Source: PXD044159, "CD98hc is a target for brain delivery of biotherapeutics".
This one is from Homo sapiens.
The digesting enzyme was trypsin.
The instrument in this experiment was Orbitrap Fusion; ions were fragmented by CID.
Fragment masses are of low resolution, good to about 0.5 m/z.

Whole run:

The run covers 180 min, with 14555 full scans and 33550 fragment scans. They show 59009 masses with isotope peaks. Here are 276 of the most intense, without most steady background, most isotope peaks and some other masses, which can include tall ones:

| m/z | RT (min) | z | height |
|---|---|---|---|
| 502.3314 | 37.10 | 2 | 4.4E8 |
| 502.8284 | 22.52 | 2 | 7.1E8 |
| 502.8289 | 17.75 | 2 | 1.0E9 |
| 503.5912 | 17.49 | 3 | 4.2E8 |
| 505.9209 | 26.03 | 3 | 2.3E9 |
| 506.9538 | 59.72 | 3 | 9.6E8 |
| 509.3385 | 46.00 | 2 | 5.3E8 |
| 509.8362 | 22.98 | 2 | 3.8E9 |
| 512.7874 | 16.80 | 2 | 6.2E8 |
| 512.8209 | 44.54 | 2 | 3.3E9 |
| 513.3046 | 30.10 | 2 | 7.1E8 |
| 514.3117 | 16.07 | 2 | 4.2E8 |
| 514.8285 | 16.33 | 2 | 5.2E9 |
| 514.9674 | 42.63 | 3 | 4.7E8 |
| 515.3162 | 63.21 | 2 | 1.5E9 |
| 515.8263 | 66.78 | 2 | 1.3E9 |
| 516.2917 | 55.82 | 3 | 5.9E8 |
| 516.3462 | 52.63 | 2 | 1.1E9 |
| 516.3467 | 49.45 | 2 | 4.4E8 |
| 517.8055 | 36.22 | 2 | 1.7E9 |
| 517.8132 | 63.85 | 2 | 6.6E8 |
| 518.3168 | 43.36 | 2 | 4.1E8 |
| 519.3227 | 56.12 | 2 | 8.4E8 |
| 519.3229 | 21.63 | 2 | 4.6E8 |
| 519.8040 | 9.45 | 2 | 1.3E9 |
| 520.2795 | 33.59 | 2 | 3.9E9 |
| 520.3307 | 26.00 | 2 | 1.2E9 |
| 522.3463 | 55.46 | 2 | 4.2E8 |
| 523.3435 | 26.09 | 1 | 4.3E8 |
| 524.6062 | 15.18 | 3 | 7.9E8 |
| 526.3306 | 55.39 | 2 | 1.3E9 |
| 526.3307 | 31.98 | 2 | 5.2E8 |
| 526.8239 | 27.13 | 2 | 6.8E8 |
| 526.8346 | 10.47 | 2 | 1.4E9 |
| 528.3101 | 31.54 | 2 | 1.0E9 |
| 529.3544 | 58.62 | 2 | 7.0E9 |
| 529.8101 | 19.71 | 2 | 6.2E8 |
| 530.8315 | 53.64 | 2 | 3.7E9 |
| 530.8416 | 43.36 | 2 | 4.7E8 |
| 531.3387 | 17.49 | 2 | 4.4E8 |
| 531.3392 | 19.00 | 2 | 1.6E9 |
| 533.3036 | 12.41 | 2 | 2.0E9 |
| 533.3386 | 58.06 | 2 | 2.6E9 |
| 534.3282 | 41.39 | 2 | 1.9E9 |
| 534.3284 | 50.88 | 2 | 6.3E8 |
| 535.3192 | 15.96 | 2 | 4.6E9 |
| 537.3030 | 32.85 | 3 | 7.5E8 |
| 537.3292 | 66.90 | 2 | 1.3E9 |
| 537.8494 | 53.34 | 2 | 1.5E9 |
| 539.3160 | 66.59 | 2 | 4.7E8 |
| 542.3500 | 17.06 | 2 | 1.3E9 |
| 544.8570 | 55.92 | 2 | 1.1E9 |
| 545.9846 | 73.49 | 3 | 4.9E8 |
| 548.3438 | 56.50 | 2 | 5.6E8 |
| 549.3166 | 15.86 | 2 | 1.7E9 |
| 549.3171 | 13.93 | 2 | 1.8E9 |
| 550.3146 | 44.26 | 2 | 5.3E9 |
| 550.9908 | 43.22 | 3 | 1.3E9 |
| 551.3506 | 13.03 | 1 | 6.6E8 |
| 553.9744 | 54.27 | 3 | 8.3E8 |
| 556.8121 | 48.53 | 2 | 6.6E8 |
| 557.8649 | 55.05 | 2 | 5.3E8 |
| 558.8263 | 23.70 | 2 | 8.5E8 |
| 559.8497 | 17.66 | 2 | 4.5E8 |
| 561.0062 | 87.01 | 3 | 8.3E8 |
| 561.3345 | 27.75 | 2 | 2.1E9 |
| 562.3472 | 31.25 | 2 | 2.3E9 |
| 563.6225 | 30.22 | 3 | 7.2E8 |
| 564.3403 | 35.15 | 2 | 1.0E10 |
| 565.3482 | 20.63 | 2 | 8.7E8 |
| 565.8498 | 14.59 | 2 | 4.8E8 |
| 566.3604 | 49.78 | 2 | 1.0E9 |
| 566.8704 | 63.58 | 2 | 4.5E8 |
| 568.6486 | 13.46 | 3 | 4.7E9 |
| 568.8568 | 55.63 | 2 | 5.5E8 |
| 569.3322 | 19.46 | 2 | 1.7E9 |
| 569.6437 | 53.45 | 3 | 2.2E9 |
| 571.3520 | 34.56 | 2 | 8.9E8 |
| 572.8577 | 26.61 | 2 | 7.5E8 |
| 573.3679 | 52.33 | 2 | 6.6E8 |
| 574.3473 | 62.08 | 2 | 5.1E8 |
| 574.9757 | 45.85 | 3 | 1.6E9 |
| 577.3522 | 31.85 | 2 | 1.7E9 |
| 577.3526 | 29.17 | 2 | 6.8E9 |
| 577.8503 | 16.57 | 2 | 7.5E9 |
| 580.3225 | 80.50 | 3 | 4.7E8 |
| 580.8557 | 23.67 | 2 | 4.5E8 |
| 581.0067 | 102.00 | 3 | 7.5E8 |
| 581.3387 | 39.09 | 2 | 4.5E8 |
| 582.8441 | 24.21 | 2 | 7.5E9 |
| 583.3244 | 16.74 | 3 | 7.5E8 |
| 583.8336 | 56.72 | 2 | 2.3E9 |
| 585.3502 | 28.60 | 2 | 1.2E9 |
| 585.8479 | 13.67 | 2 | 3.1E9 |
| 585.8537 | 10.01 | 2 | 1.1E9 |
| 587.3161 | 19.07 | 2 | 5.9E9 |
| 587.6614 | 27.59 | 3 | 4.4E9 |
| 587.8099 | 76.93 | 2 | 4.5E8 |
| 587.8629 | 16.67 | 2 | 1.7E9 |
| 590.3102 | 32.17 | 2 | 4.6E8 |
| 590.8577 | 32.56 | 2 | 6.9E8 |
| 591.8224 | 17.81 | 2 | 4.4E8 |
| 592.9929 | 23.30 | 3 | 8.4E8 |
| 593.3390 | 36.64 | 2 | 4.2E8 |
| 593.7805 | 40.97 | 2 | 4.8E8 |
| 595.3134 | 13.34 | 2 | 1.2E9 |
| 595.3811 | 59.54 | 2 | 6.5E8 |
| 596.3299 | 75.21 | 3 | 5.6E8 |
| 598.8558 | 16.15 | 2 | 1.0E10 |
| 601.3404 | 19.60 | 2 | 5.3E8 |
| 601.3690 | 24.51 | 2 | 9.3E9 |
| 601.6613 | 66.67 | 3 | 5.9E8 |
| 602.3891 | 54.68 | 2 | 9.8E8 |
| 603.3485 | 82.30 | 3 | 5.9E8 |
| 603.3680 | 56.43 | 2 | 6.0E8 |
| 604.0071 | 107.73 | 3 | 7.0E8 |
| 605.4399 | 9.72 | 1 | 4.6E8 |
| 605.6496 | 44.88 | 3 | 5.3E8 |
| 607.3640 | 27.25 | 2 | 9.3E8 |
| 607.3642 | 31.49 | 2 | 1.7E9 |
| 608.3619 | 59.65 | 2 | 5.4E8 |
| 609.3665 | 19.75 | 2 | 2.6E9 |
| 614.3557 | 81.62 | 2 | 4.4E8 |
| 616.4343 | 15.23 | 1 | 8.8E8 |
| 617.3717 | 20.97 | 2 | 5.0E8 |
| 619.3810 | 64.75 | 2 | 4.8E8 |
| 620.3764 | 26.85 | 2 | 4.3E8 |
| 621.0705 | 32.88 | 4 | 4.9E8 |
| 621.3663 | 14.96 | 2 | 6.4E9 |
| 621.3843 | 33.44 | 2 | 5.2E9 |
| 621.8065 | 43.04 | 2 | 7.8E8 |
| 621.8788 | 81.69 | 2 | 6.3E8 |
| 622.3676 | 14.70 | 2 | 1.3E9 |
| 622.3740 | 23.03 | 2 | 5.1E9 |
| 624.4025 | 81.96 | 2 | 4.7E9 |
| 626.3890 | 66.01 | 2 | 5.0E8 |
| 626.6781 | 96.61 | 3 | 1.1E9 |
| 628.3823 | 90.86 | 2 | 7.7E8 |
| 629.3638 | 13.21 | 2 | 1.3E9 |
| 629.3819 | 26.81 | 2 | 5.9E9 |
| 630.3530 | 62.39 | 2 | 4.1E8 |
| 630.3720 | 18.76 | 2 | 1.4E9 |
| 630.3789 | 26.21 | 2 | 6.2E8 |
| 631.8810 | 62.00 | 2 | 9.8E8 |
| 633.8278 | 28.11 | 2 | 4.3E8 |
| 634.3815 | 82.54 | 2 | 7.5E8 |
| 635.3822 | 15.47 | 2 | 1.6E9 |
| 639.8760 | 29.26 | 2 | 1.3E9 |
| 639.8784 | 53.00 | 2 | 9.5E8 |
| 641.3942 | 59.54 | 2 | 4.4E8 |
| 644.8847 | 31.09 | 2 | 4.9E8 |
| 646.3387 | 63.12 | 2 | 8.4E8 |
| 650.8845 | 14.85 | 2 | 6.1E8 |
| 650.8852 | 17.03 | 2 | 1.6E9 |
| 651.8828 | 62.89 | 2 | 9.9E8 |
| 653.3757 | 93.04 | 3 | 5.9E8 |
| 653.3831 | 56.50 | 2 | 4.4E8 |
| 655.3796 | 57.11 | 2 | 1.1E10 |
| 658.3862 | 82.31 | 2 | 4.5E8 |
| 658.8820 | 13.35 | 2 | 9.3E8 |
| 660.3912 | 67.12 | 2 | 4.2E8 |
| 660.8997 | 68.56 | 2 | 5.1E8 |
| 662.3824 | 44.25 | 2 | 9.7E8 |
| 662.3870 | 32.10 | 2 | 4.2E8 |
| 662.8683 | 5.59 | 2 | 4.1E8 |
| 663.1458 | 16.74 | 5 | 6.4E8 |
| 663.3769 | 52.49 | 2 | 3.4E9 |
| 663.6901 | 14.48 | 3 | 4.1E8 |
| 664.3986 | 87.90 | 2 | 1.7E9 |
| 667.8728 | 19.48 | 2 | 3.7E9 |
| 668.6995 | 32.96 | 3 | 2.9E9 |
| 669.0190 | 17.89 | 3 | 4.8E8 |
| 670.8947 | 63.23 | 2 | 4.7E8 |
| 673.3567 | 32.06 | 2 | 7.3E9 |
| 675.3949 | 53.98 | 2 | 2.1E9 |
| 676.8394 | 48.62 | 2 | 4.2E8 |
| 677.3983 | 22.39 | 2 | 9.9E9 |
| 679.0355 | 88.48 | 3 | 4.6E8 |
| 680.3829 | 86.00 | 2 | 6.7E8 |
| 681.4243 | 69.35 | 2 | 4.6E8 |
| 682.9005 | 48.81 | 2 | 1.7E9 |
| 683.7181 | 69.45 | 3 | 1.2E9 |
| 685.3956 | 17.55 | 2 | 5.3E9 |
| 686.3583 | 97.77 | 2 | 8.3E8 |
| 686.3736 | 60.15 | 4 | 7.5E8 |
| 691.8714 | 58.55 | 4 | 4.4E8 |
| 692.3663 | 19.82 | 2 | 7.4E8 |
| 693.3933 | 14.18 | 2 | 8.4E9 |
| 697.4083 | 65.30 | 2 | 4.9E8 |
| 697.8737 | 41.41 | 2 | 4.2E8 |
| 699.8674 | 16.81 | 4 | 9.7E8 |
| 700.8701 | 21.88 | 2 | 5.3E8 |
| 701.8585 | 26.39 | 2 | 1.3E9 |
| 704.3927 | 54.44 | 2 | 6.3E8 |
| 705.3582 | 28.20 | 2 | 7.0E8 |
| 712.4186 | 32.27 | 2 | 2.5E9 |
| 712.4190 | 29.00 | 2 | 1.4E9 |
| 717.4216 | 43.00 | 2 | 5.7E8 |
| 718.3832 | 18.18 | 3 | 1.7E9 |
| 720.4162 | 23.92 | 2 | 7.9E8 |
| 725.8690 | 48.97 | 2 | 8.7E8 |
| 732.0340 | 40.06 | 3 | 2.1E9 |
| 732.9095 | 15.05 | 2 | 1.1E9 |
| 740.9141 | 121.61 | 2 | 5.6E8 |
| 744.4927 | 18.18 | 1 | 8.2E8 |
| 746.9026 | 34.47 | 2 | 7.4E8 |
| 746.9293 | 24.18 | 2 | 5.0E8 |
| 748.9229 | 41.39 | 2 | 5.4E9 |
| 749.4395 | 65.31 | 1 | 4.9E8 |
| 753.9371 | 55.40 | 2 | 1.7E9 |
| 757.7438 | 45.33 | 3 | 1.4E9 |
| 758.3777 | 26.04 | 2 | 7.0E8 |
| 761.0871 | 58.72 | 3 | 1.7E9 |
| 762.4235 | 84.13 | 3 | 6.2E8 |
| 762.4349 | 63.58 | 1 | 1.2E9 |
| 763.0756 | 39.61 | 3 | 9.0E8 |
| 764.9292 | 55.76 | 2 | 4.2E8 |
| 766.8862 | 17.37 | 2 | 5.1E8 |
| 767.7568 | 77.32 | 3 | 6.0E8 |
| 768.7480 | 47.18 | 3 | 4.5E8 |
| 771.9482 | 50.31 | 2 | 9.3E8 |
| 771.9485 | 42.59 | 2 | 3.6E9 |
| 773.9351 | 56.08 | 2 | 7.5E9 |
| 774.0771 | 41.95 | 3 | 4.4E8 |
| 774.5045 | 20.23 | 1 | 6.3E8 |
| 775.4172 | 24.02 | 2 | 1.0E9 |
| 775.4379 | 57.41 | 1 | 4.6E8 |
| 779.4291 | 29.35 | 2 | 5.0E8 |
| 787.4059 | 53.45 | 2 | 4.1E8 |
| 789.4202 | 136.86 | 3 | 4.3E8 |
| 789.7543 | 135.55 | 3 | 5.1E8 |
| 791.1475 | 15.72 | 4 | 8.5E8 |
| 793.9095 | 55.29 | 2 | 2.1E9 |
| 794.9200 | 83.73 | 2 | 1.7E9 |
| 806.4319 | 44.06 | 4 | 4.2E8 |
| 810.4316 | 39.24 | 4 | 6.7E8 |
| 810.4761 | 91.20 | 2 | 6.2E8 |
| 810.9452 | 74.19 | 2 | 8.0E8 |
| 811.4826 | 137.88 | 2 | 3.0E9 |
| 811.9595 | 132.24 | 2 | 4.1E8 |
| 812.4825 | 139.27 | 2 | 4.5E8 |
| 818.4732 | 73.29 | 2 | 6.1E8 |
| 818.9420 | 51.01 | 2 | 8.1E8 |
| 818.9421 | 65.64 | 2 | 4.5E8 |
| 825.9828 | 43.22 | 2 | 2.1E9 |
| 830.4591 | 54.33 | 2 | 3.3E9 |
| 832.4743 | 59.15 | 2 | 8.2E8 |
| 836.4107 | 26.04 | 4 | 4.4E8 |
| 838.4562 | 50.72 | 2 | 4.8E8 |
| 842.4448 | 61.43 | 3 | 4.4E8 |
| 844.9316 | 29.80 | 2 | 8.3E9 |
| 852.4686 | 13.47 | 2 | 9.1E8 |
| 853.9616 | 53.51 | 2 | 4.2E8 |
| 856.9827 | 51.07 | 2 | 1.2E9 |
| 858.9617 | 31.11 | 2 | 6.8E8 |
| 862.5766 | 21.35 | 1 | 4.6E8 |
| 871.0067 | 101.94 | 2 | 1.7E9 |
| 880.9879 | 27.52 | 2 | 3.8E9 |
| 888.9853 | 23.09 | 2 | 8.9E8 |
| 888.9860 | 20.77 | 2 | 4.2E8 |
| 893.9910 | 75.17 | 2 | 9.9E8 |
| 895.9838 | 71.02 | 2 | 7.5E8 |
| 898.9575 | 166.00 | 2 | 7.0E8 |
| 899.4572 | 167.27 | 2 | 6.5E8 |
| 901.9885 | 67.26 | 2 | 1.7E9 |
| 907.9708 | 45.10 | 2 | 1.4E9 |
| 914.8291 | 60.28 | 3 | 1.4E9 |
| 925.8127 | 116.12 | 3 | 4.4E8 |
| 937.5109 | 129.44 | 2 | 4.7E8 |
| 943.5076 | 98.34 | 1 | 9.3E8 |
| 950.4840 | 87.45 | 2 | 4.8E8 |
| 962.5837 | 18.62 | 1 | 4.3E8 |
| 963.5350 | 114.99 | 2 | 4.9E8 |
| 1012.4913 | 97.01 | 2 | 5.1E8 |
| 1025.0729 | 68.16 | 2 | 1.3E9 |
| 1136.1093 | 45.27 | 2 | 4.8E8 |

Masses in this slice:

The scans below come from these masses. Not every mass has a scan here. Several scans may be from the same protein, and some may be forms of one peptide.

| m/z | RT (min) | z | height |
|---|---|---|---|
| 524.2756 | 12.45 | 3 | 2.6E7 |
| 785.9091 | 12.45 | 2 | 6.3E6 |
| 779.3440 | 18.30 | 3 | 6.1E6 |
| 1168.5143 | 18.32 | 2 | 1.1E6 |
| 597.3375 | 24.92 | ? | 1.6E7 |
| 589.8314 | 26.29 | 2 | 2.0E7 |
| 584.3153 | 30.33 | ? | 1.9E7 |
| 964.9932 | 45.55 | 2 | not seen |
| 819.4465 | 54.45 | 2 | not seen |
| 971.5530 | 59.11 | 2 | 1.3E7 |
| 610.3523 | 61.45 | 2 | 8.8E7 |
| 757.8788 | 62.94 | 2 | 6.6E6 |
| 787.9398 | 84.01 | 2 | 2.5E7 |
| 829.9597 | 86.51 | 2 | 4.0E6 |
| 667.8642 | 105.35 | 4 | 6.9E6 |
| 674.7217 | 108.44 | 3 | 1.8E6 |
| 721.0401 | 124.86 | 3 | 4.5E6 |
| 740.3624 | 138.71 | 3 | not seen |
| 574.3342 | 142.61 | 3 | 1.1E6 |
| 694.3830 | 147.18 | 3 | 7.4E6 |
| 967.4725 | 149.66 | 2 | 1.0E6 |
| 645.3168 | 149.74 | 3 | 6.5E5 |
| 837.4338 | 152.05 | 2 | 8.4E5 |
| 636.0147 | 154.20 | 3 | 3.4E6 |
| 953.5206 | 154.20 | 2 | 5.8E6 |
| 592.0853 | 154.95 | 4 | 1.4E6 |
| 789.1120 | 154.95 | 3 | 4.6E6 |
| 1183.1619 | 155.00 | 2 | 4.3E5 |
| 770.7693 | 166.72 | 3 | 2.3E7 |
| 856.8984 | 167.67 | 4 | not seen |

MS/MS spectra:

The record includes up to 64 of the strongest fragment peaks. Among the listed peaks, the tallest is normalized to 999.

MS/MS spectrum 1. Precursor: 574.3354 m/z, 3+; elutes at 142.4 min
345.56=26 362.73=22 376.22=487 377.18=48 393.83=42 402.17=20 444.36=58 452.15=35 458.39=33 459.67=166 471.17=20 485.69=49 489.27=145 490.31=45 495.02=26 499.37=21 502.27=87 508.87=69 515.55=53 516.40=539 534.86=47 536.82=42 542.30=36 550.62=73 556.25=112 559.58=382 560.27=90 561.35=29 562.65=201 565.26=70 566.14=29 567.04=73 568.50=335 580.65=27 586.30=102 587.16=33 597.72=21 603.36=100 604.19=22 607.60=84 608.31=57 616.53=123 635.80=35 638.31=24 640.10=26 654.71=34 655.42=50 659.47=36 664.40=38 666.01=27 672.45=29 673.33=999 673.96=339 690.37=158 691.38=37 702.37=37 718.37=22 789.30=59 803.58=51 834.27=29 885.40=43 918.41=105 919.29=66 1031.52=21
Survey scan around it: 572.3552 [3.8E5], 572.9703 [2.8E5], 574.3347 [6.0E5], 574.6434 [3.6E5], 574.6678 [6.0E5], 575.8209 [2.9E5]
Candidate: [+229.1629]-LDLM[+15.9949]AEISNLK[+229.1629]
Certainty: high
Explained peaks:
* 376.22 = y1
* 377.18 = y1 isotope
* 402.17 = y5(2+)
* 459.67 = b6(2+)
* 489.27 = y2
* 490.31 = y2 isotope
* 502.27 = y7(2+)
* 516.40 = b7(2+)
* 559.58 = b8(2+)
* 568.50 = prec-H2O(3+)
* 586.30 = y3-NH3
* 587.16 = y3-NH3 isotope
* 603.36 = y3
* 604.19 = y3 isotope
* 616.53 = b9(2+)
* 673.33 = b10(2+)
* 690.37 = y4
* 691.38 = y4 isotope
* 718.37 = b4
* 789.30 = b5
* 918.41 = b6
* 919.29 = b6 isotope
* 1031.52 = b7

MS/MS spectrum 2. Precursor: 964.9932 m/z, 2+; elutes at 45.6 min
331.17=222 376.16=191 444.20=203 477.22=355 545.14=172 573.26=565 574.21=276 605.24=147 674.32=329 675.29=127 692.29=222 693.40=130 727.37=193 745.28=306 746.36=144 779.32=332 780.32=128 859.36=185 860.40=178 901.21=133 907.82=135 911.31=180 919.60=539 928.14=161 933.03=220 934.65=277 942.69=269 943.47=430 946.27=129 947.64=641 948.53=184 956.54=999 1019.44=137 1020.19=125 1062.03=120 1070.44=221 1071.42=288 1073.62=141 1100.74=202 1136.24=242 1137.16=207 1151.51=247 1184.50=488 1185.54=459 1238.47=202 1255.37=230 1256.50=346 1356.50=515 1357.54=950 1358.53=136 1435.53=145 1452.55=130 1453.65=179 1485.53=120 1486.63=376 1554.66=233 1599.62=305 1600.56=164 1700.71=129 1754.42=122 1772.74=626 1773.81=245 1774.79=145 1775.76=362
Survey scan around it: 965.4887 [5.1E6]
Candidate: [+229.1629]-TLETANC[+57.0215]MSSQTK[+229.1629]
Certainty: high
Explained peaks:
* 331.17 = b1
* 376.16 = y1
* 444.20 = b2
* 477.22 = y2
* 545.14 = a3
* 573.26 = b3
* 574.21 = b3 isotope
* 605.24 = y3
* 674.32 = b4
* 692.29 = y4
* 693.40 = y4 isotope
* 727.37 = b5-H2O
* 745.28 = b5
* 746.36 = b5 isotope
* 779.32 = y5
* 780.32 = y5 isotope
* 859.36 = b6
* 1019.44 = b7
* 1070.44 = y7
* 1184.50 = y8
* 1185.54 = y8 isotope
* 1238.47 = y9-NH3
* 1255.37 = y9
* 1356.50 = y10
* 1435.53 = b11-NH3
* 1452.55 = b11
* 1485.53 = y11

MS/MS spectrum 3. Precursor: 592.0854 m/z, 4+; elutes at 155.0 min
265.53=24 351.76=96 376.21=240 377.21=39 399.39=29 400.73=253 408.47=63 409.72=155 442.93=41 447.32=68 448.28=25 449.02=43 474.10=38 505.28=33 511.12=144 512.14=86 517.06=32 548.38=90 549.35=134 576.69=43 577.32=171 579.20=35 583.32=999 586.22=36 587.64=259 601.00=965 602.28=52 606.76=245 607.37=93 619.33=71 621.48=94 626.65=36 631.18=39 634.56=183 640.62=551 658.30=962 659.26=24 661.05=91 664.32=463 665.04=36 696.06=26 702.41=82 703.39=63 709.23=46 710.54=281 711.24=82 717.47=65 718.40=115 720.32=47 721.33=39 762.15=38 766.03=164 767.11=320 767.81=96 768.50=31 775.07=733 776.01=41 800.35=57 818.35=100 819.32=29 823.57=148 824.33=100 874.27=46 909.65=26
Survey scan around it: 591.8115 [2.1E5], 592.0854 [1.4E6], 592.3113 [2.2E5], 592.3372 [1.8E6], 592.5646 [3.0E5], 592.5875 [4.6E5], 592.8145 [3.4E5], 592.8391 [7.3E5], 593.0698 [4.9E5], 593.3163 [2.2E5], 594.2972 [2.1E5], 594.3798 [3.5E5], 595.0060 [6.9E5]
Candidate: [+229.1629]-RDAMELPDYVLLTATAK[+229.1629]
Certainty: high
Explained peaks:
* 376.21 = y1
* 377.21 = y1 isotope
* 447.32 = y2
* 448.28 = y2 isotope
* 548.38 = y3
* 587.64 = prec-H2O(4+)
* 619.33 = y4
* 661.05 = b9(2+)
* 710.54 = b10(2+)
* 711.24 = y11(2+)
* 720.32 = y5
* 767.11 = b11(2+)
* 767.81 = y12(2+)
* 909.65 = b14(2+)

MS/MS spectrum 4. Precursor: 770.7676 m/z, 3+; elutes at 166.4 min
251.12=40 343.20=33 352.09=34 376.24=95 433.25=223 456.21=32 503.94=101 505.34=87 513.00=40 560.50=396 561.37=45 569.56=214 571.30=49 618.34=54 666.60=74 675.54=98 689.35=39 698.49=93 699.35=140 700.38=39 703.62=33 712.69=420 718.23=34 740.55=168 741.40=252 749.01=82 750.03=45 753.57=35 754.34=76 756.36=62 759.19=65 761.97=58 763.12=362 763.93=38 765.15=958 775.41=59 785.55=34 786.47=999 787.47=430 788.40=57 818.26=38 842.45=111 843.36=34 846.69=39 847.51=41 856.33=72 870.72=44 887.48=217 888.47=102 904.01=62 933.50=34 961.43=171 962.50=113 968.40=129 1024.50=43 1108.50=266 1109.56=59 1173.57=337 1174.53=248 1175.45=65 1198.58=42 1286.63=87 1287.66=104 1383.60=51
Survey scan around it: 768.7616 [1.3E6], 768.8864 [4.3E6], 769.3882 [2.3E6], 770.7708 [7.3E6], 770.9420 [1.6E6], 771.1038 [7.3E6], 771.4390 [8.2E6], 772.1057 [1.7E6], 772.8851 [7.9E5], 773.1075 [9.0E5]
Candidate: [+229.1629]-VLEFGWPDLHTPALEK[+229.1629]
Certainty: high
Explained peaks:
* 376.24 = y1
* 505.34 = y2
* 560.50 = y8-H2O(2+)
* 569.56 = y8(2+)
* 571.30 = b3
* 618.34 = y3
* 675.54 = y10(2+)
* 689.35 = y4
* 712.69 = b10(2+)
* 763.12 = b11(2+)
* 775.41 = b5
* 786.47 = y5
* 787.47 = y5 isotope
* 887.48 = y6
* 888.47 = y6 isotope
* 933.50 = a6
* 961.43 = b6
* 962.50 = b6 isotope
* 968.40 = b15(2+)
* 1024.50 = y7
* 1173.57 = b8
* 1174.53 = b8 isotope
* 1286.63 = b9

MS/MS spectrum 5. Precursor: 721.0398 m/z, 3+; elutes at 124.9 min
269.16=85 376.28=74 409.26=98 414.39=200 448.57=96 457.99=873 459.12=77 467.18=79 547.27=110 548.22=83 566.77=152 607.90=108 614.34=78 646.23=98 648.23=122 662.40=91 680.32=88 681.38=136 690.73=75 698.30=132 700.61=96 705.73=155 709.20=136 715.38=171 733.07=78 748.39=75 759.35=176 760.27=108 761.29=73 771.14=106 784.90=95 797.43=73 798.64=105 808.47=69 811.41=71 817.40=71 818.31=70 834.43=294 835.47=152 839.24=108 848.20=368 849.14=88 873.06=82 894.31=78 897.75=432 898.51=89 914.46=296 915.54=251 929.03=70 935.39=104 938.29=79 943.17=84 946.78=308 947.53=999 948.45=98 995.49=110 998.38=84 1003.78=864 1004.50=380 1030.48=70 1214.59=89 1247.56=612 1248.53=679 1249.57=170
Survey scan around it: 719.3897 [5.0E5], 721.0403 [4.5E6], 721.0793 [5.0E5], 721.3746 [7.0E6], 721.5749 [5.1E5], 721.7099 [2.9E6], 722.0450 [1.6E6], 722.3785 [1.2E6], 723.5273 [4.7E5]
Candidate: [+229.1629]-AMDTWLNADPHNVVVLH
Certainty: high
Explained peaks:
* 269.16 = y2
* 409.26 = y7(2+)
* 457.99 = y8(2+)
* 467.18 = y4
* 547.27 = b3
* 566.77 = b8(2+)
* 607.90 = y11(2+)
* 648.23 = b4
* 662.40 = y6-H2O
* 680.32 = y6
* 715.38 = prec-H2O(3+)
* 748.39 = y13-H2O(2+)
* 798.64 = b12(2+)
* 817.40 = y7
* 834.43 = b5
* 835.47 = b5 isotope
* 848.20 = b13(2+)
* 897.75 = b14(2+)
* 914.46 = y8
* 946.78 = b15(2+)
* 1003.78 = b16(2+)
* 1214.59 = y11
* 1247.56 = b9

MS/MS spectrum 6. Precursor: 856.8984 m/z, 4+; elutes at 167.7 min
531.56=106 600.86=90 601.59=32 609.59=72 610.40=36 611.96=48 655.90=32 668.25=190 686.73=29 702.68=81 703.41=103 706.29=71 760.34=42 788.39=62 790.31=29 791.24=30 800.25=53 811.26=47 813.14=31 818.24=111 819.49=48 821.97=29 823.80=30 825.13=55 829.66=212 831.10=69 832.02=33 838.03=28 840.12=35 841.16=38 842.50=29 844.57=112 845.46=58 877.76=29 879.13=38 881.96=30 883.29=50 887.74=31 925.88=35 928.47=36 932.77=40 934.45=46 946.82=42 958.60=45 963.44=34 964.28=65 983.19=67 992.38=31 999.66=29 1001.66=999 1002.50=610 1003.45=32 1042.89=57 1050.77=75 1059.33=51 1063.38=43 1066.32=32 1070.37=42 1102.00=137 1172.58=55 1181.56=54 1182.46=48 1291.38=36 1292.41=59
Candidate: [+229.1629]-AC[+57.0215]EDIDEC[+57.0215]SLPNIC[+57.0215]VFGTC[+57.0215]HN[+0.9840]LPGLFR
Certainty: very low
Other candidates: [+229.1629]-AC[+57.0215]EDIDEC[+57.0215]SLPNIC[+57.0215]VFGTC[+57.0215]HNLPGLFR via the M+1 peak [very low]
Explained peaks (top candidate):
* 702.68 = y6
* 818.24 = b5
* 1001.66 = y17(2+)
* 1102.00 = y19(2+)

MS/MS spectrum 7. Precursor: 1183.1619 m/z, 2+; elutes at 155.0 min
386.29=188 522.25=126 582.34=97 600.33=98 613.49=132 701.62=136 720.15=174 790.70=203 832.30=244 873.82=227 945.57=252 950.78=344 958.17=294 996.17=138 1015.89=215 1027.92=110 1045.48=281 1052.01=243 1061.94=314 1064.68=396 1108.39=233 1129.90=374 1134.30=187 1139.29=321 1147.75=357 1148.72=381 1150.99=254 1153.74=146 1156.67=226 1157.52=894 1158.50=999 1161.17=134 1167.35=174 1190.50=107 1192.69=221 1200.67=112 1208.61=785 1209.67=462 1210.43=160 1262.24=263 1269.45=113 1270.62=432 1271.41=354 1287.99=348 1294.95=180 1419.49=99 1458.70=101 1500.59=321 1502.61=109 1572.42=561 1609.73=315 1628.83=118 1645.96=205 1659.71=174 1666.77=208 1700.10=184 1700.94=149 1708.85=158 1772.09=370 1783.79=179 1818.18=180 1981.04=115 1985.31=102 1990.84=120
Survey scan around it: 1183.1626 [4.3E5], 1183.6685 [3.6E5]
Candidate: [+229.1629]-RDAMELPDYVLLTATAK[+229.1629]
Certainty: high
Explained peaks:
* 386.29 = b1
* 832.30 = b5
* 945.57 = b6
* 1045.48 = y8
* 1157.52 = b8
* 1208.61 = y9
* 1209.67 = y9 isotope
* 1419.49 = b10
* 1628.83 = b12-NH3

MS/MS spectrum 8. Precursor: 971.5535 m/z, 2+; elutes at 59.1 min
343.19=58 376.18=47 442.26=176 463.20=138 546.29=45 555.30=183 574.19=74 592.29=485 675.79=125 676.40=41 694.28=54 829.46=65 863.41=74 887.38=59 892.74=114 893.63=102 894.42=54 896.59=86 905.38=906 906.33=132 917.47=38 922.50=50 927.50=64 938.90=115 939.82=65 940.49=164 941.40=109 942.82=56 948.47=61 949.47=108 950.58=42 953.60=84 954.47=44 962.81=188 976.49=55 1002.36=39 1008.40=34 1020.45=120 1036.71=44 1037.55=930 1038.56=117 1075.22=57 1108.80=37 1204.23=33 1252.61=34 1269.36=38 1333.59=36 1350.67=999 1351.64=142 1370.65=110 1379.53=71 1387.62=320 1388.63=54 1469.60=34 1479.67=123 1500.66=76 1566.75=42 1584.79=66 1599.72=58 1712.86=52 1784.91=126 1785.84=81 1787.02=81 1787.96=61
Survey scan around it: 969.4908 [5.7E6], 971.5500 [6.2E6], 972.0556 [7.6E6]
Candidate: [+229.1629]-LVIPNRDPTDESK[+229.1629]
Certainty: high
Explained peaks:
* 343.19 = b1
* 376.18 = y1
* 442.26 = b2
* 463.20 = y2
* 555.30 = b3
* 574.19 = y3-H2O
* 592.29 = y3
* 675.79 = b10(2+)
* 694.28 = y10(2+)
* 887.38 = y6-H2O
* 905.38 = y6
* 906.33 = y6 isotope
* 922.50 = b6
* 962.81 = prec-H2O(2+)
* 1002.36 = y7-H2O
* 1020.45 = y7
* 1037.55 = b7
* 1038.56 = b7 isotope
* 1333.59 = b10-NH3
* 1350.67 = b10
* 1351.64 = b10 isotope
* 1370.65 = y10-NH3
* 1387.62 = y10
* 1388.63 = y10 isotope
* 1479.67 = b11
* 1500.66 = y11
* 1566.75 = b12
* 1599.72 = y12

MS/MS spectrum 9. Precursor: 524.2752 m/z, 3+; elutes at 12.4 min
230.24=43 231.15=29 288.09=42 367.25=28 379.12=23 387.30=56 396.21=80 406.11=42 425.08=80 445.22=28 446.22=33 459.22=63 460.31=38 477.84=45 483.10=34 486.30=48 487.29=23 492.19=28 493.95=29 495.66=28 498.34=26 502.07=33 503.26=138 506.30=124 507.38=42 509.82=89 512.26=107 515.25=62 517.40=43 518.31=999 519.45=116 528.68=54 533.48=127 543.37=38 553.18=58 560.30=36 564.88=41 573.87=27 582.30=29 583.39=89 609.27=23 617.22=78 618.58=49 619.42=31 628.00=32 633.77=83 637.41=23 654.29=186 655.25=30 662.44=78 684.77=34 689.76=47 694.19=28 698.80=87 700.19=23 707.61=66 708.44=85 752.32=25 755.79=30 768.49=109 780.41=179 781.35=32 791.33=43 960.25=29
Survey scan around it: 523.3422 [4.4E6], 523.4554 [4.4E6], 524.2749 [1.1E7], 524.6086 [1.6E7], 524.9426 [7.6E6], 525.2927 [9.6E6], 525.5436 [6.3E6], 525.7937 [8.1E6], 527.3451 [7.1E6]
Candidate: [+229.1629]-QGAMYHTQHLR
Certainty: high
Explained peaks:
* 288.09 = y2
* 396.21 = y6(2+)
* 425.08 = y3
* 459.22 = b6(2+)
* 477.84 = y7(2+)
* 486.30 = b3
* 509.82 = b7(2+)
* 518.31 = prec-H2O(3+)
* 543.37 = y8(2+)
* 553.18 = y4
* 617.22 = b4
* 633.77 = b9-NH3(2+) or b9-H2O(2+)
* 654.29 = y5
* 655.25 = y5 isotope
* 698.80 = b10(2+)
* 780.41 = b5
* 781.35 = b5 isotope
* 791.33 = y6

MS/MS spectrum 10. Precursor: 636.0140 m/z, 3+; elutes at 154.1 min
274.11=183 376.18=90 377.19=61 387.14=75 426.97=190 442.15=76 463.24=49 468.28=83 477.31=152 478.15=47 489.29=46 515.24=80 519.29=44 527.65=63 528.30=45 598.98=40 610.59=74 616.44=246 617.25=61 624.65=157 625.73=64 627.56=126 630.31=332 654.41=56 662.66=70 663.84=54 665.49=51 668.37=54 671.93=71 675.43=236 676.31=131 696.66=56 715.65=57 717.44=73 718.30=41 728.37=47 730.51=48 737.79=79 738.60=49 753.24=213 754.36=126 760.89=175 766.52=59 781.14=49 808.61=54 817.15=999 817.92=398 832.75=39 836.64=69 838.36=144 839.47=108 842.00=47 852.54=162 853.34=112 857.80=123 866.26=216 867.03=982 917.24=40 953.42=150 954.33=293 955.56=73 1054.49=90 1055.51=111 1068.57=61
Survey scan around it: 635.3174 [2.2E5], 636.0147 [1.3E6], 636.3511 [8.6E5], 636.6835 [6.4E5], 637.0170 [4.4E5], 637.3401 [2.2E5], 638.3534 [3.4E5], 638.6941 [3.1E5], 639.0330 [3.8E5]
Candidate: [+229.1629]-VLPVN[+0.9840]VTDYC[+57.0215]QLVR
Certainty: fairly high
Explained peaks:
* 274.11 = y2
* 387.14 = y3
* 426.97 = b6(2+)
* 468.28 = b7-H2O(2+) or y7-H2O(2+)
* 477.31 = y7(2+) or b7(2+)
* 515.24 = y4
* 527.65 = y8(2+)
* 616.44 = b9(2+)
* 630.31 = prec-H2O(3+)
* 675.43 = y5 or y11-H2O(2+)
* 760.89 = b11(2+)
* 817.15 = b12(2+)
* 838.36 = y6
* 852.54 = b6
* 866.26 = b13(2+)
* 953.42 = y7
* 1054.49 = y8
* 1068.57 = b8

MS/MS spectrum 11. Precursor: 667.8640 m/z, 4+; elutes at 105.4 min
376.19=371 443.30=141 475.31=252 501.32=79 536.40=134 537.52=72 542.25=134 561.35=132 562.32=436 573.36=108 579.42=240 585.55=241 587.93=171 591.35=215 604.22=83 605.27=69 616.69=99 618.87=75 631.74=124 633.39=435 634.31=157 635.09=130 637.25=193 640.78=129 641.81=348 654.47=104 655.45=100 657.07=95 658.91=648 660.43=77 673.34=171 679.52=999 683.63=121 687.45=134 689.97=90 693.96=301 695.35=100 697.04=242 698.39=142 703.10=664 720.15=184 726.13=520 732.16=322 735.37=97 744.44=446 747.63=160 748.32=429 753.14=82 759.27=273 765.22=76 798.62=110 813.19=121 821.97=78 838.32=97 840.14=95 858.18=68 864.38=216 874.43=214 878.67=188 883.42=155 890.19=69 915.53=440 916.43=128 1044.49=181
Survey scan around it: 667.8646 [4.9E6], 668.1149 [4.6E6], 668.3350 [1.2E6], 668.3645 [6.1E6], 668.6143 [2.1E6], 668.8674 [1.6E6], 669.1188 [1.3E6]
Candidate: [+229.1629]-SLAWLDEHTLVTTSHDASVK[+229.1629]
Certainty: high
Explained peaks:
* 376.19 = y1
* 443.30 = y6(2+)
* 475.31 = y2
* 501.32 = b3
* 562.32 = y3
* 587.93 = y9(2+)
* 591.35 = b8(2+)
* 633.39 = y4
* 634.31 = y4 isotope
* 637.25 = y10(2+)
* 641.81 = b9(2+)
* 679.52 = b16(3+)
* 687.45 = b4
* 693.96 = y11(2+)
* 698.39 = b10(2+)
* 703.10 = b17(3+)
* 732.16 = b18(3+)
* 744.44 = y12(2+)
* 748.32 = y5
* 765.22 = b19(3+)
* 798.62 = b12(2+)
* 813.19 = y13(2+)
* 883.42 = b14-H2O(2+)
* 915.53 = b6
* 916.43 = b6 isotope
* 1044.49 = b7

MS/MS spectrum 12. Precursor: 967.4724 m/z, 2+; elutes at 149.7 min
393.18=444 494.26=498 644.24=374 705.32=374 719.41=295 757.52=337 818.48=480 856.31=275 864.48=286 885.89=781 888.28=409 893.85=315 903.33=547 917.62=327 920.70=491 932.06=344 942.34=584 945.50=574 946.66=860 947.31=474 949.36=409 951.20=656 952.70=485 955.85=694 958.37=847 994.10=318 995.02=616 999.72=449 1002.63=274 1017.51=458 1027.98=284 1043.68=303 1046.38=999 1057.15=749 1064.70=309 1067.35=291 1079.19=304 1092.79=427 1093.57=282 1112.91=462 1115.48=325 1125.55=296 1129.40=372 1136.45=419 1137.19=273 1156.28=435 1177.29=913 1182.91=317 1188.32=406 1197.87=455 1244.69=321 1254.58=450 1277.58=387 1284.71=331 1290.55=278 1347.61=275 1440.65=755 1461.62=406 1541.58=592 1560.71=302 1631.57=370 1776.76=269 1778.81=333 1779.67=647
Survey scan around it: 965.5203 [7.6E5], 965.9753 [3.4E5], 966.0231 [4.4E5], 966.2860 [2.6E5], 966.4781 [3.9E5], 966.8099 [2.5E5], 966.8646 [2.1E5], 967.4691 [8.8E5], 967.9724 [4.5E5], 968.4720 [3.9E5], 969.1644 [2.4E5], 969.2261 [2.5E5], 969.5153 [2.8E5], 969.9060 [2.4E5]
Candidate: [+229.1629]-YTYMEEMLGNVAGAR
Certainty: high
Explained peaks:
* 393.18 = b1
* 494.26 = b2
* 644.24 = y7
* 757.52 = y8
* 888.28 = y9
* 958.37 = prec-H2O(2+)
* 1017.51 = y10
* 1046.38 = b6
* 1277.58 = y12
* 1290.55 = b8
* 1347.61 = b9
* 1440.65 = y13
* 1461.62 = b10
* 1541.58 = y14
* 1560.71 = b11

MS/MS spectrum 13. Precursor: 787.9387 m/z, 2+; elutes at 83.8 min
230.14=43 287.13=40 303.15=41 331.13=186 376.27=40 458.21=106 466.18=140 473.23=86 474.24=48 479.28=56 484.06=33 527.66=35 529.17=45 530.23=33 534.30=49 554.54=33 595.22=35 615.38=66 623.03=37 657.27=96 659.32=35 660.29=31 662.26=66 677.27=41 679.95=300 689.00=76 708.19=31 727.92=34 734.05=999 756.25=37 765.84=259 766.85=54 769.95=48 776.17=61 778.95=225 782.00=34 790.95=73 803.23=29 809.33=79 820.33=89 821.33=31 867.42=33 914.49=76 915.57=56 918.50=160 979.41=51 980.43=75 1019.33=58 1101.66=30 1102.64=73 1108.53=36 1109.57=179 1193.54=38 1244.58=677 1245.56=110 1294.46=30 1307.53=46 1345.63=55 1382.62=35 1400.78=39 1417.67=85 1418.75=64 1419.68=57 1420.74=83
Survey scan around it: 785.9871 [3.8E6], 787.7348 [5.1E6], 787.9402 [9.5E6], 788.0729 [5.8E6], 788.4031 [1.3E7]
Candidate: [+229.1629]-TPTQPLLESGFR
Certainty: high
Explained peaks:
* 303.15 = a1
* 331.13 = b1
* 466.18 = y4
* 529.17 = b3
* 595.22 = y5
* 657.27 = b4
* 778.95 = prec-H2O(2+)
* 867.42 = b6
* 918.50 = y8
* 980.43 = b7
* 1109.57 = b8
* 1244.58 = y11
* 1245.56 = y11 isotope
* 1382.62 = b11-H2O
* 1400.78 = b11

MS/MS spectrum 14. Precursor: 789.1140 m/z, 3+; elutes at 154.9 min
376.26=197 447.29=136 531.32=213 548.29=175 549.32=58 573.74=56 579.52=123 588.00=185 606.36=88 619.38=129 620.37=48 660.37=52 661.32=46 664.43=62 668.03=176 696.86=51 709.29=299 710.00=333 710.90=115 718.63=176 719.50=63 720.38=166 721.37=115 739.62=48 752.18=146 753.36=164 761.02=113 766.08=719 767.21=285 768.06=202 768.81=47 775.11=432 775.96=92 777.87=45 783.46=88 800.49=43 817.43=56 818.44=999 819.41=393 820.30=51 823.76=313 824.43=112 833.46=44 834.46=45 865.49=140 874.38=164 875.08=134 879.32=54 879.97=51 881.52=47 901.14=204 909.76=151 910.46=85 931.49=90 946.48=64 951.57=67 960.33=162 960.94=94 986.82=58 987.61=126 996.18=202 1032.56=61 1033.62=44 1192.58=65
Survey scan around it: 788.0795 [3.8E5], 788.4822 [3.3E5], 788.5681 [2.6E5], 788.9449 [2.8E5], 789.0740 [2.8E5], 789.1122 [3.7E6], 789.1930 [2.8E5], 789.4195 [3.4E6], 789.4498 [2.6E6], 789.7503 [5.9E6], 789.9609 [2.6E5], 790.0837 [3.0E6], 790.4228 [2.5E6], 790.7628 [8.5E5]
Same neutral mass as scan 3, at another charge and at about the same time. The peaks in common include that scan's b14(2+), y1, y2, y3, y4 and y5.
Candidate: [+229.1629]-RDAMELPDYVLLTATAK[+229.1629]
Certainty: high
Explained peaks:
* 376.26 = y1
* 447.29 = y2
* 531.32 = y3-NH3
* 548.29 = y3
* 549.32 = y3 isotope
* 579.52 = b8(2+)
* 619.38 = y4
* 620.37 = y4 isotope
* 710.00 = b10(2+)
* 720.38 = y5
* 783.46 = prec-H2O(3+)
* 823.76 = b12(2+)
* 833.46 = y6
* 874.38 = b13(2+)
* 909.76 = b14(2+)
* 946.48 = y7
* 960.33 = b15(2+)

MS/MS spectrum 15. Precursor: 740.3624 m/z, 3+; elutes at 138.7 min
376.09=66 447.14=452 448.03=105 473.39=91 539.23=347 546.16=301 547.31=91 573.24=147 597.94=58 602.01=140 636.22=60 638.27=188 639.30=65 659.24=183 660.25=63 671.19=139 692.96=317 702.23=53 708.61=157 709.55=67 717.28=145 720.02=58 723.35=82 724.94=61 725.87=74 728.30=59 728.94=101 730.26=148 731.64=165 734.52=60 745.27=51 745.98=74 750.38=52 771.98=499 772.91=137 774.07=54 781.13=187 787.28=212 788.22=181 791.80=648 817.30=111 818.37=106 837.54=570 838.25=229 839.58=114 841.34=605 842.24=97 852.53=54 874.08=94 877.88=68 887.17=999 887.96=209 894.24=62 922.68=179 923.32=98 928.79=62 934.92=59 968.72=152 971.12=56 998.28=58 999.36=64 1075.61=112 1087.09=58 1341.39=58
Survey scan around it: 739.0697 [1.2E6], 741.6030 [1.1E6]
Candidate: [+229.1629]-GC[+57.0215]PNEPNFGSLSALVYQH
Certainty: high
Explained peaks:
* 447.14 = y3 or b2
* 546.16 = y4
* 547.31 = y4 isotope
* 573.24 = b8(2+)
* 602.01 = b9(2+)
* 636.22 = b10-H2O(2+)
* 659.24 = y5
* 660.25 = y5 isotope
* 692.96 = b11-H2O(2+)
* 717.28 = y13(2+)
* 730.26 = y6
* 745.27 = b12(2+)
* 771.98 = b13-H2O(2+)
* 781.13 = b13(2+) or y14(2+)
* 787.28 = b5
* 817.30 = y7
* 837.54 = b14(2+)
* 838.25 = y15(2+)
* 887.17 = y16(2+) or b15(2+)
* 968.72 = b16(2+)
* 998.28 = b7

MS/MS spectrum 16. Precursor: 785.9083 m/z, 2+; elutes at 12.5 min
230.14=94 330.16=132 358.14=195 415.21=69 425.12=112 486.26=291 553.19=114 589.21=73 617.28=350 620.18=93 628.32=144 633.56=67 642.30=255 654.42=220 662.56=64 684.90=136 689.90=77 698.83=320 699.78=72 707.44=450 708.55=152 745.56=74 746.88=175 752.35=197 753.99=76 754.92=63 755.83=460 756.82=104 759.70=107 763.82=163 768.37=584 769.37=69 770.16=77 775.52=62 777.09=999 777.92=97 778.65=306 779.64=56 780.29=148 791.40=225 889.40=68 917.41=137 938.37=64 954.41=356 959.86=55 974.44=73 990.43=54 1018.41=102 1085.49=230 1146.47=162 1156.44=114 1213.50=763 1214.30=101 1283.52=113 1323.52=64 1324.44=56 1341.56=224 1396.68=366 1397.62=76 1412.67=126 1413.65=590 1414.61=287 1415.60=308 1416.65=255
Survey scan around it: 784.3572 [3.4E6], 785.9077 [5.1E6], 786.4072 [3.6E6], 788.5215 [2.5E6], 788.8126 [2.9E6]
Same neutral mass as scan 9, at another charge and at about the same time. The peaks in common include that scan's b3, b4, b5, b10(2+), y3, y4, y5 and y6.
Candidate: [+229.1629]-QGAMYHTQHLR
Certainty: high
Explained peaks:
* 330.16 = a1
* 358.14 = b1
* 415.21 = b2
* 425.12 = y3
* 486.26 = b3
* 553.19 = y4
* 589.21 = a4
* 617.28 = b4
* 642.30 = b9(2+)
* 654.42 = y5
* 698.83 = b10(2+)
* 752.35 = a5
* 777.09 = prec-H2O(2+)
* 780.29 = b5
* 791.40 = y6
* 889.40 = a6
* 917.41 = b6
* 954.41 = y7
* 990.43 = a7
* 1018.41 = b7
* 1085.49 = y8
* 1146.47 = b8
* 1156.44 = y9
* 1213.50 = y10
* 1283.52 = b9
* 1396.68 = b10
* 1397.62 = b10 isotope

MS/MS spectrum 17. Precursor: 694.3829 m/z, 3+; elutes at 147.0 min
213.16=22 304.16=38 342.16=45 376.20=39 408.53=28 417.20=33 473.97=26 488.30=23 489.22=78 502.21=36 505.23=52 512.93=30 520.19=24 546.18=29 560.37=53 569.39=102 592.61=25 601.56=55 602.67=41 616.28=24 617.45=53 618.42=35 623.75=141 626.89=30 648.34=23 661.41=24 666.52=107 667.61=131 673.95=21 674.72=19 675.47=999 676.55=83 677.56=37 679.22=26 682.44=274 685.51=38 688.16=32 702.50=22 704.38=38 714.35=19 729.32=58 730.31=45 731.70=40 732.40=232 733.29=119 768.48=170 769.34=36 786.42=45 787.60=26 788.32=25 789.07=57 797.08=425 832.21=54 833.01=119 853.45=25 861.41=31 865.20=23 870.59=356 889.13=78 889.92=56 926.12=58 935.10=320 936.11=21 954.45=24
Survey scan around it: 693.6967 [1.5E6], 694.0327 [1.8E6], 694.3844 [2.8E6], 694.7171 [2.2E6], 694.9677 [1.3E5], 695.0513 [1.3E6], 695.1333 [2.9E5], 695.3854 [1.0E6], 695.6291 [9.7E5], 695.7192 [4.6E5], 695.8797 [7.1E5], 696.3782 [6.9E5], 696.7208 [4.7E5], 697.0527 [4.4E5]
Against scan 4, this peptide measures about 229.15 Da lighter. Recurring here: scan 4's y1, y2, y5, y8(2+) and y10(2+). Shifted by that mass, divided by the ion's charge: scan 4's b3 to 342.16, b5 to 546.18, b11(2+) to 648.34, b15(2+) to 853.45.
Candidate: VLEFGWPDLHTPALEK[+229.1629]
Certainty: high
Explained peaks:
* 213.16 = b2
* 342.16 = b3
* 376.20 = y1
* 489.22 = b4
* 505.23 = y2
* 546.18 = b5
* 569.39 = y8(2+)
* 623.75 = y14(3+)
* 626.89 = y9(2+)
* 648.34 = b11(2+)
* 666.52 = y10-H2O(2+)
* 675.47 = y10(2+)
* 714.35 = b6-H2O
* 732.40 = b6 or b13(2+)
* 768.48 = y11(2+) or y5-H2O
* 786.42 = y5
* 787.60 = y5 isotope
* 797.08 = y12(2+)
* 853.45 = b15(2+)
* 870.59 = y13(2+)
* 935.10 = y14(2+)

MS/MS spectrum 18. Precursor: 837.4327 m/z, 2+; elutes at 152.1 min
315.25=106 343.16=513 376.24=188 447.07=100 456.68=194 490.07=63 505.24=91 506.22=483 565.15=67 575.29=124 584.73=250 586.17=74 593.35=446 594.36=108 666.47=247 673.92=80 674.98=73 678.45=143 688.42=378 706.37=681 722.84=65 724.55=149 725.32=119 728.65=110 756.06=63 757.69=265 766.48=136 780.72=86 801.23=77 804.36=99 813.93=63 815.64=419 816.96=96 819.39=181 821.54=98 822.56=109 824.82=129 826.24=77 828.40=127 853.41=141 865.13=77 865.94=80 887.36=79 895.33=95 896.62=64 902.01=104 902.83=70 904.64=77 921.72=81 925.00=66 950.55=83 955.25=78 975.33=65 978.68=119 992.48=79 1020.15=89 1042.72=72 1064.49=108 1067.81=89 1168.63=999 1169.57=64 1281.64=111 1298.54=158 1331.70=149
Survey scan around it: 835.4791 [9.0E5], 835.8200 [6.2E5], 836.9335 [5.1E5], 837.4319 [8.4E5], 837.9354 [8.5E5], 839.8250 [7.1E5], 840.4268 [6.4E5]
Candidate: DNIYPAFQMFAK[+229.1629]
Certainty: high
Explained peaks:
* 315.25 = a3
* 343.16 = b3
* 376.24 = y1
* 506.22 = b4
* 575.29 = a5
* 584.73 = y8(2+)
* 586.17 = b5-NH3
* 594.36 = y3
* 666.47 = y9(2+)
* 722.84 = y10(2+)
* 804.36 = b7-NH3
* 828.40 = prec-H2O(2+)
* 853.41 = y5
* 1168.63 = y8
* 1169.57 = y8 isotope
* 1298.54 = b11
* 1331.70 = y9

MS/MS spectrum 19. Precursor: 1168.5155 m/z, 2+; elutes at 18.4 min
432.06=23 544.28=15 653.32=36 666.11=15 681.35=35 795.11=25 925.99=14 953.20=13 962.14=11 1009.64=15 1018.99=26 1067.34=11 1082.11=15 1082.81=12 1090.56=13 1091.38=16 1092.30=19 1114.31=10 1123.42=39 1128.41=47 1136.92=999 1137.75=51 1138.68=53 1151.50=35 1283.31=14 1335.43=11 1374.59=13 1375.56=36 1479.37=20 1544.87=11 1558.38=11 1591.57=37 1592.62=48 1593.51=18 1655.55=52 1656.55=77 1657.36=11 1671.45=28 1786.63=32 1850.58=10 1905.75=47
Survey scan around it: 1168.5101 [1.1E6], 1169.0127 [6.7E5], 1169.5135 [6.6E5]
Candidate: [+229.1629]-AWGHPC[+57.0215]EM[+15.9949]C[+57.0215]PAQPHPC[+57.0215]R
Certainty: fairly high
Explained peaks:
* 432.06 = y3
* 544.28 = b3
* 653.32 = a4
* 681.35 = b4
* 1374.59 = b9
* 1655.55 = y13

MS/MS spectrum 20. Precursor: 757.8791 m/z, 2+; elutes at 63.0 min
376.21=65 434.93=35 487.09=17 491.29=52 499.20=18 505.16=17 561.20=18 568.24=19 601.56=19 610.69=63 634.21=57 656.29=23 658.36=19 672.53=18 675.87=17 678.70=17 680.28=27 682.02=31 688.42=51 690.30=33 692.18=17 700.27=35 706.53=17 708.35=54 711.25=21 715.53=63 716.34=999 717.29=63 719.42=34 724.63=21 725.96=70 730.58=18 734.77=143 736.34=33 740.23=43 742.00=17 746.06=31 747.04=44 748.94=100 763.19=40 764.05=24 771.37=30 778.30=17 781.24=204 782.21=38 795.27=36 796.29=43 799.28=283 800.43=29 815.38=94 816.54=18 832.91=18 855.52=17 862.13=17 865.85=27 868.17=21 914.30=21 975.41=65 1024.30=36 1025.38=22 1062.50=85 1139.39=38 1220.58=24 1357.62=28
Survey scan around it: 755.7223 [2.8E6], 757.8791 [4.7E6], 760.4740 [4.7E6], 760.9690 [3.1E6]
Candidate: FFSASC[+57.0215]VPGADK[+229.1629]
Certainty: high
Explained peaks:
* 376.21 = y1
* 491.29 = y2
* 610.69 = y10(2+)
* 700.27 = b6
* 716.34 = y5
* 717.29 = y5 isotope
* 748.94 = prec-H2O(2+)
* 771.37 = a7
* 781.24 = b7-H2O
* 782.21 = b7-H2O isotope
* 799.28 = b7
* 800.43 = b7 isotope
* 815.38 = y6
* 816.54 = y6 isotope
* 975.41 = y7
* 1024.30 = b10
* 1025.38 = b10 isotope
* 1062.50 = y8
* 1139.39 = b11
* 1220.58 = y10

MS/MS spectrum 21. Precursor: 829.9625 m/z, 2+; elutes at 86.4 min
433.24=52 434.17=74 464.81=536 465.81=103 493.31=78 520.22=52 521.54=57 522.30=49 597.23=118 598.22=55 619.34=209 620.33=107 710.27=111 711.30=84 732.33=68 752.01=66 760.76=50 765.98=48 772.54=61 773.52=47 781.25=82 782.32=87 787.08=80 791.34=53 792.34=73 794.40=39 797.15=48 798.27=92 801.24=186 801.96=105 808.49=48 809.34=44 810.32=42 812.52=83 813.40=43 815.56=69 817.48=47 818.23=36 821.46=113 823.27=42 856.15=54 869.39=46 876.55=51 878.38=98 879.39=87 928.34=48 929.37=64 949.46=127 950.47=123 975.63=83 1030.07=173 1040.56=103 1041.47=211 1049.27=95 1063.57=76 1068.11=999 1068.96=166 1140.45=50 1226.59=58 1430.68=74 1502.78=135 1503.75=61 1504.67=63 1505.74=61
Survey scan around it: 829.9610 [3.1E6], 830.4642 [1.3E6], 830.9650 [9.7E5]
Candidate: [+229.1629]-GFYIASGDVSGK[+229.1629]
Certainty: high
Explained peaks:
* 433.24 = y2
* 434.17 = b2
* 520.22 = y3
* 597.23 = b3
* 598.22 = b3 isotope
* 619.34 = y4
* 620.33 = y4 isotope
* 710.27 = b4
* 781.25 = b5
* 791.34 = y6
* 878.38 = y7
* 949.46 = y8
* 1040.56 = b8
* 1226.59 = b10

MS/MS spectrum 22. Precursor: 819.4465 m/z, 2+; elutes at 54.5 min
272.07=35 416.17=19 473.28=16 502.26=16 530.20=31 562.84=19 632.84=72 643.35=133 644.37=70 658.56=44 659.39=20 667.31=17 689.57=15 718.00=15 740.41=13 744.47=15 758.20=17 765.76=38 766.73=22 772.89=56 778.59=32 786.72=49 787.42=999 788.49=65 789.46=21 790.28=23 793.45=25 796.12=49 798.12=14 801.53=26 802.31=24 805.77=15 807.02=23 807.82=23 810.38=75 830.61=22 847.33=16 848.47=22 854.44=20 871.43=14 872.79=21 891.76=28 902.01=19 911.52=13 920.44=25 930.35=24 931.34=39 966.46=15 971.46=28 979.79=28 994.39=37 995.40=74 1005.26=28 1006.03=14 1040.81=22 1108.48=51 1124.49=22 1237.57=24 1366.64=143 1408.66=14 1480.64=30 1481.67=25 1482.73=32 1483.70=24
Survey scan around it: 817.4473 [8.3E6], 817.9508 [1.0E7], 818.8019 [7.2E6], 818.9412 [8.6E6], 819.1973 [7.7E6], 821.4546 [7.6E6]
Candidate: [+229.1629]-GSGVHGGLMVLEPR
Certainty: fairly high
Explained peaks:
* 272.07 = y2
* 530.20 = b4
* 632.84 = y12(2+)
* 667.31 = b5
* 810.38 = prec-H2O(2+)
* 971.46 = y9
* 1108.48 = y10
* 1124.49 = b10
* 1237.57 = b11
* 1366.64 = b12

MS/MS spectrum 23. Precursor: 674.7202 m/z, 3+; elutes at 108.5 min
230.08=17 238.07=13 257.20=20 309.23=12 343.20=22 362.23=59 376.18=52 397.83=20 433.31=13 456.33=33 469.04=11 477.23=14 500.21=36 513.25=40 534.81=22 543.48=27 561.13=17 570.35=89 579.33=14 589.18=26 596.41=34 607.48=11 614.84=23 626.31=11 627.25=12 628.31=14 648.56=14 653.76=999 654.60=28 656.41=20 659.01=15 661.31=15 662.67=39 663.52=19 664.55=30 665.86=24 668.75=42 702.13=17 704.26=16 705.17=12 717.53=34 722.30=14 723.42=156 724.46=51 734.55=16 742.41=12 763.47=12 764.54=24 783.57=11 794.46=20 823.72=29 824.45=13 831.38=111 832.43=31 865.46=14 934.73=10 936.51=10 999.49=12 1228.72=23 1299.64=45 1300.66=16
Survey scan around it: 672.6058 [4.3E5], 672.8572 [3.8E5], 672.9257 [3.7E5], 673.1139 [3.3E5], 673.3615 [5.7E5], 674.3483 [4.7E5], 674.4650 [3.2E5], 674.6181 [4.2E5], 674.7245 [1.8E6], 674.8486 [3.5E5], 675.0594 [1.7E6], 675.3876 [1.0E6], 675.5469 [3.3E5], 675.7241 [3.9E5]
Candidate: [+229.1629]-MLDLEPASAAAPLHK[+229.1629]
Certainty: high
Explained peaks:
* 257.20 = y2(2+)
* 362.23 = y4(2+)
* 376.18 = y1
* 500.21 = b7(2+)
* 513.25 = y2
* 534.81 = b8-H2O(2+)
* 570.35 = b9-H2O(2+)
* 589.18 = b3
* 596.41 = y10(2+)
* 614.84 = b10(2+)
* 668.75 = prec-H2O(3+)
* 717.53 = y12(2+)
* 723.42 = y4
* 724.46 = y4 isotope
* 794.46 = y5
* 831.38 = b5 or y14(2+)
* 936.51 = y7
* 999.49 = b7
* 1228.72 = b10
* 1299.64 = b11
* 1300.66 = b11 isotope

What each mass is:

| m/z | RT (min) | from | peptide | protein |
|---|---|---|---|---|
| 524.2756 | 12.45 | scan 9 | [+229.1629]-QGAMYHTQHLR | TNS1 |
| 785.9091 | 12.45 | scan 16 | [+229.1629]-QGAMYHTQHLR | TNS1 |
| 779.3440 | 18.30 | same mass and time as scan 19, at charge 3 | [+229.1629]-AWGHPC[+57.0215]EM[+15.9949]C[+57.0215]PAQPHPC[+57.0215]R | FBN1 |
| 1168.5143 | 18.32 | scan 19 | [+229.1629]-AWGHPC[+57.0215]EM[+15.9949]C[+57.0215]PAQPHPC[+57.0215]R | FBN1 |
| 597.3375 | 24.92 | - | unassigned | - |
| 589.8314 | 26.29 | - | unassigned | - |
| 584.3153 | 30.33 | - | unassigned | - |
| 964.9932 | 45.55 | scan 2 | [+229.1629]-TLETANC[+57.0215]MSSQTK[+229.1629] | CPT1A |
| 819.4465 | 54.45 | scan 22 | [+229.1629]-GSGVHGGLMVLEPR | PPFIBP1 |
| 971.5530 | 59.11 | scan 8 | [+229.1629]-LVIPNRDPTDESK[+229.1629] | TNS1 |
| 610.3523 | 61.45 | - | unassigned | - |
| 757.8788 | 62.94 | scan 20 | FFSASC[+57.0215]VPGADK[+229.1629] | LTF |
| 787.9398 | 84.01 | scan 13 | [+229.1629]-TPTQPLLESGFR | TNS1 |
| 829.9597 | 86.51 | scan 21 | [+229.1629]-GFYIASGDVSGK[+229.1629] | WDR1 |
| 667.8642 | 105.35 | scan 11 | [+229.1629]-SLAWLDEHTLVTTSHDASVK[+229.1629] | WDR1 |
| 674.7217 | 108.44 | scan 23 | [+229.1629]-MLDLEPASAAAPLHK[+229.1629] | TNS1 |
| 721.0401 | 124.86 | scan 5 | [+229.1629]-AMDTWLNADPHNVVVLH | TNS1 |
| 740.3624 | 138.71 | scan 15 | [+229.1629]-GC[+57.0215]PNEPNFGSLSALVYQH | TNS1 |
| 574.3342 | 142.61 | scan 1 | [+229.1629]-LDLM[+15.9949]AEISNLK[+229.1629] | PPFIBP1 |
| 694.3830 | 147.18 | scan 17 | VLEFGWPDLHTPALEK[+229.1629] | TNS1 |
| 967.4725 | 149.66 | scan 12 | [+229.1629]-YTYMEEMLGNVAGAR | CRNKL1 |
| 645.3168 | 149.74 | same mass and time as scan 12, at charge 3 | [+229.1629]-YTYMEEMLGNVAGAR | CRNKL1 |
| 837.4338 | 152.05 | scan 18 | DNIYPAFQMFAK[+229.1629] | SLC12A2 |
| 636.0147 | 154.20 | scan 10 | [+229.1629]-VLPVN[+0.9840]VTDYC[+57.0215]QLVR | FBN1 |
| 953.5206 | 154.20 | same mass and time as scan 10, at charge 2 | [+229.1629]-VLPVN[+0.9840]VTDYC[+57.0215]QLVR | FBN1 |
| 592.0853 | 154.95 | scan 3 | [+229.1629]-RDAMELPDYVLLTATAK[+229.1629] | PPFIBP1 |
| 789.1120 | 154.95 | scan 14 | [+229.1629]-RDAMELPDYVLLTATAK[+229.1629] | PPFIBP1 |
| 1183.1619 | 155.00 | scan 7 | [+229.1629]-RDAMELPDYVLLTATAK[+229.1629] | PPFIBP1 |
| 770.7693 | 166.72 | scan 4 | [+229.1629]-VLEFGWPDLHTPALEK[+229.1629] | TNS1 |
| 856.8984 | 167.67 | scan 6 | [+229.1629]-AC[+57.0215]EDIDEC[+57.0215]SLPNIC[+57.0215]VFGTC[+57.0215]HN[+0.9840]LPGLFR (only a guess) | FBN1, if the peptide is right |

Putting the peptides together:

- Scans 1, 3, 7, 14 and 22: 3 peptides of Liprin-beta-1 (PPFIBP1, Q86W92). These scans cover residues 170-180, 830-843 and 883-899 of its 1011 residues.
- Scans 4, 5, 8, 9, 13, 15, 16, 17 and 23: 7 peptides of Tensin-1 (TNS1, Q9HBL0). These scans cover residues 199-214, 221-237, 579-589, 841-855, 1209-1220, 1644-1661 and 1672-1684 of its 1839 residues.
- Scans 10 and 19: 2 peptides of Fibrillin-1 (FBN1, P35555). These scans cover residues 216-232 and 444-457 of its 2871 residues. Scan 6 may belong here too.
- Scans 11 and 21: 2 peptides of WD repeat-containing protein 1 (WDR1, O75083). These scans cover residues 70-81 and 581-600 of its 606 residues.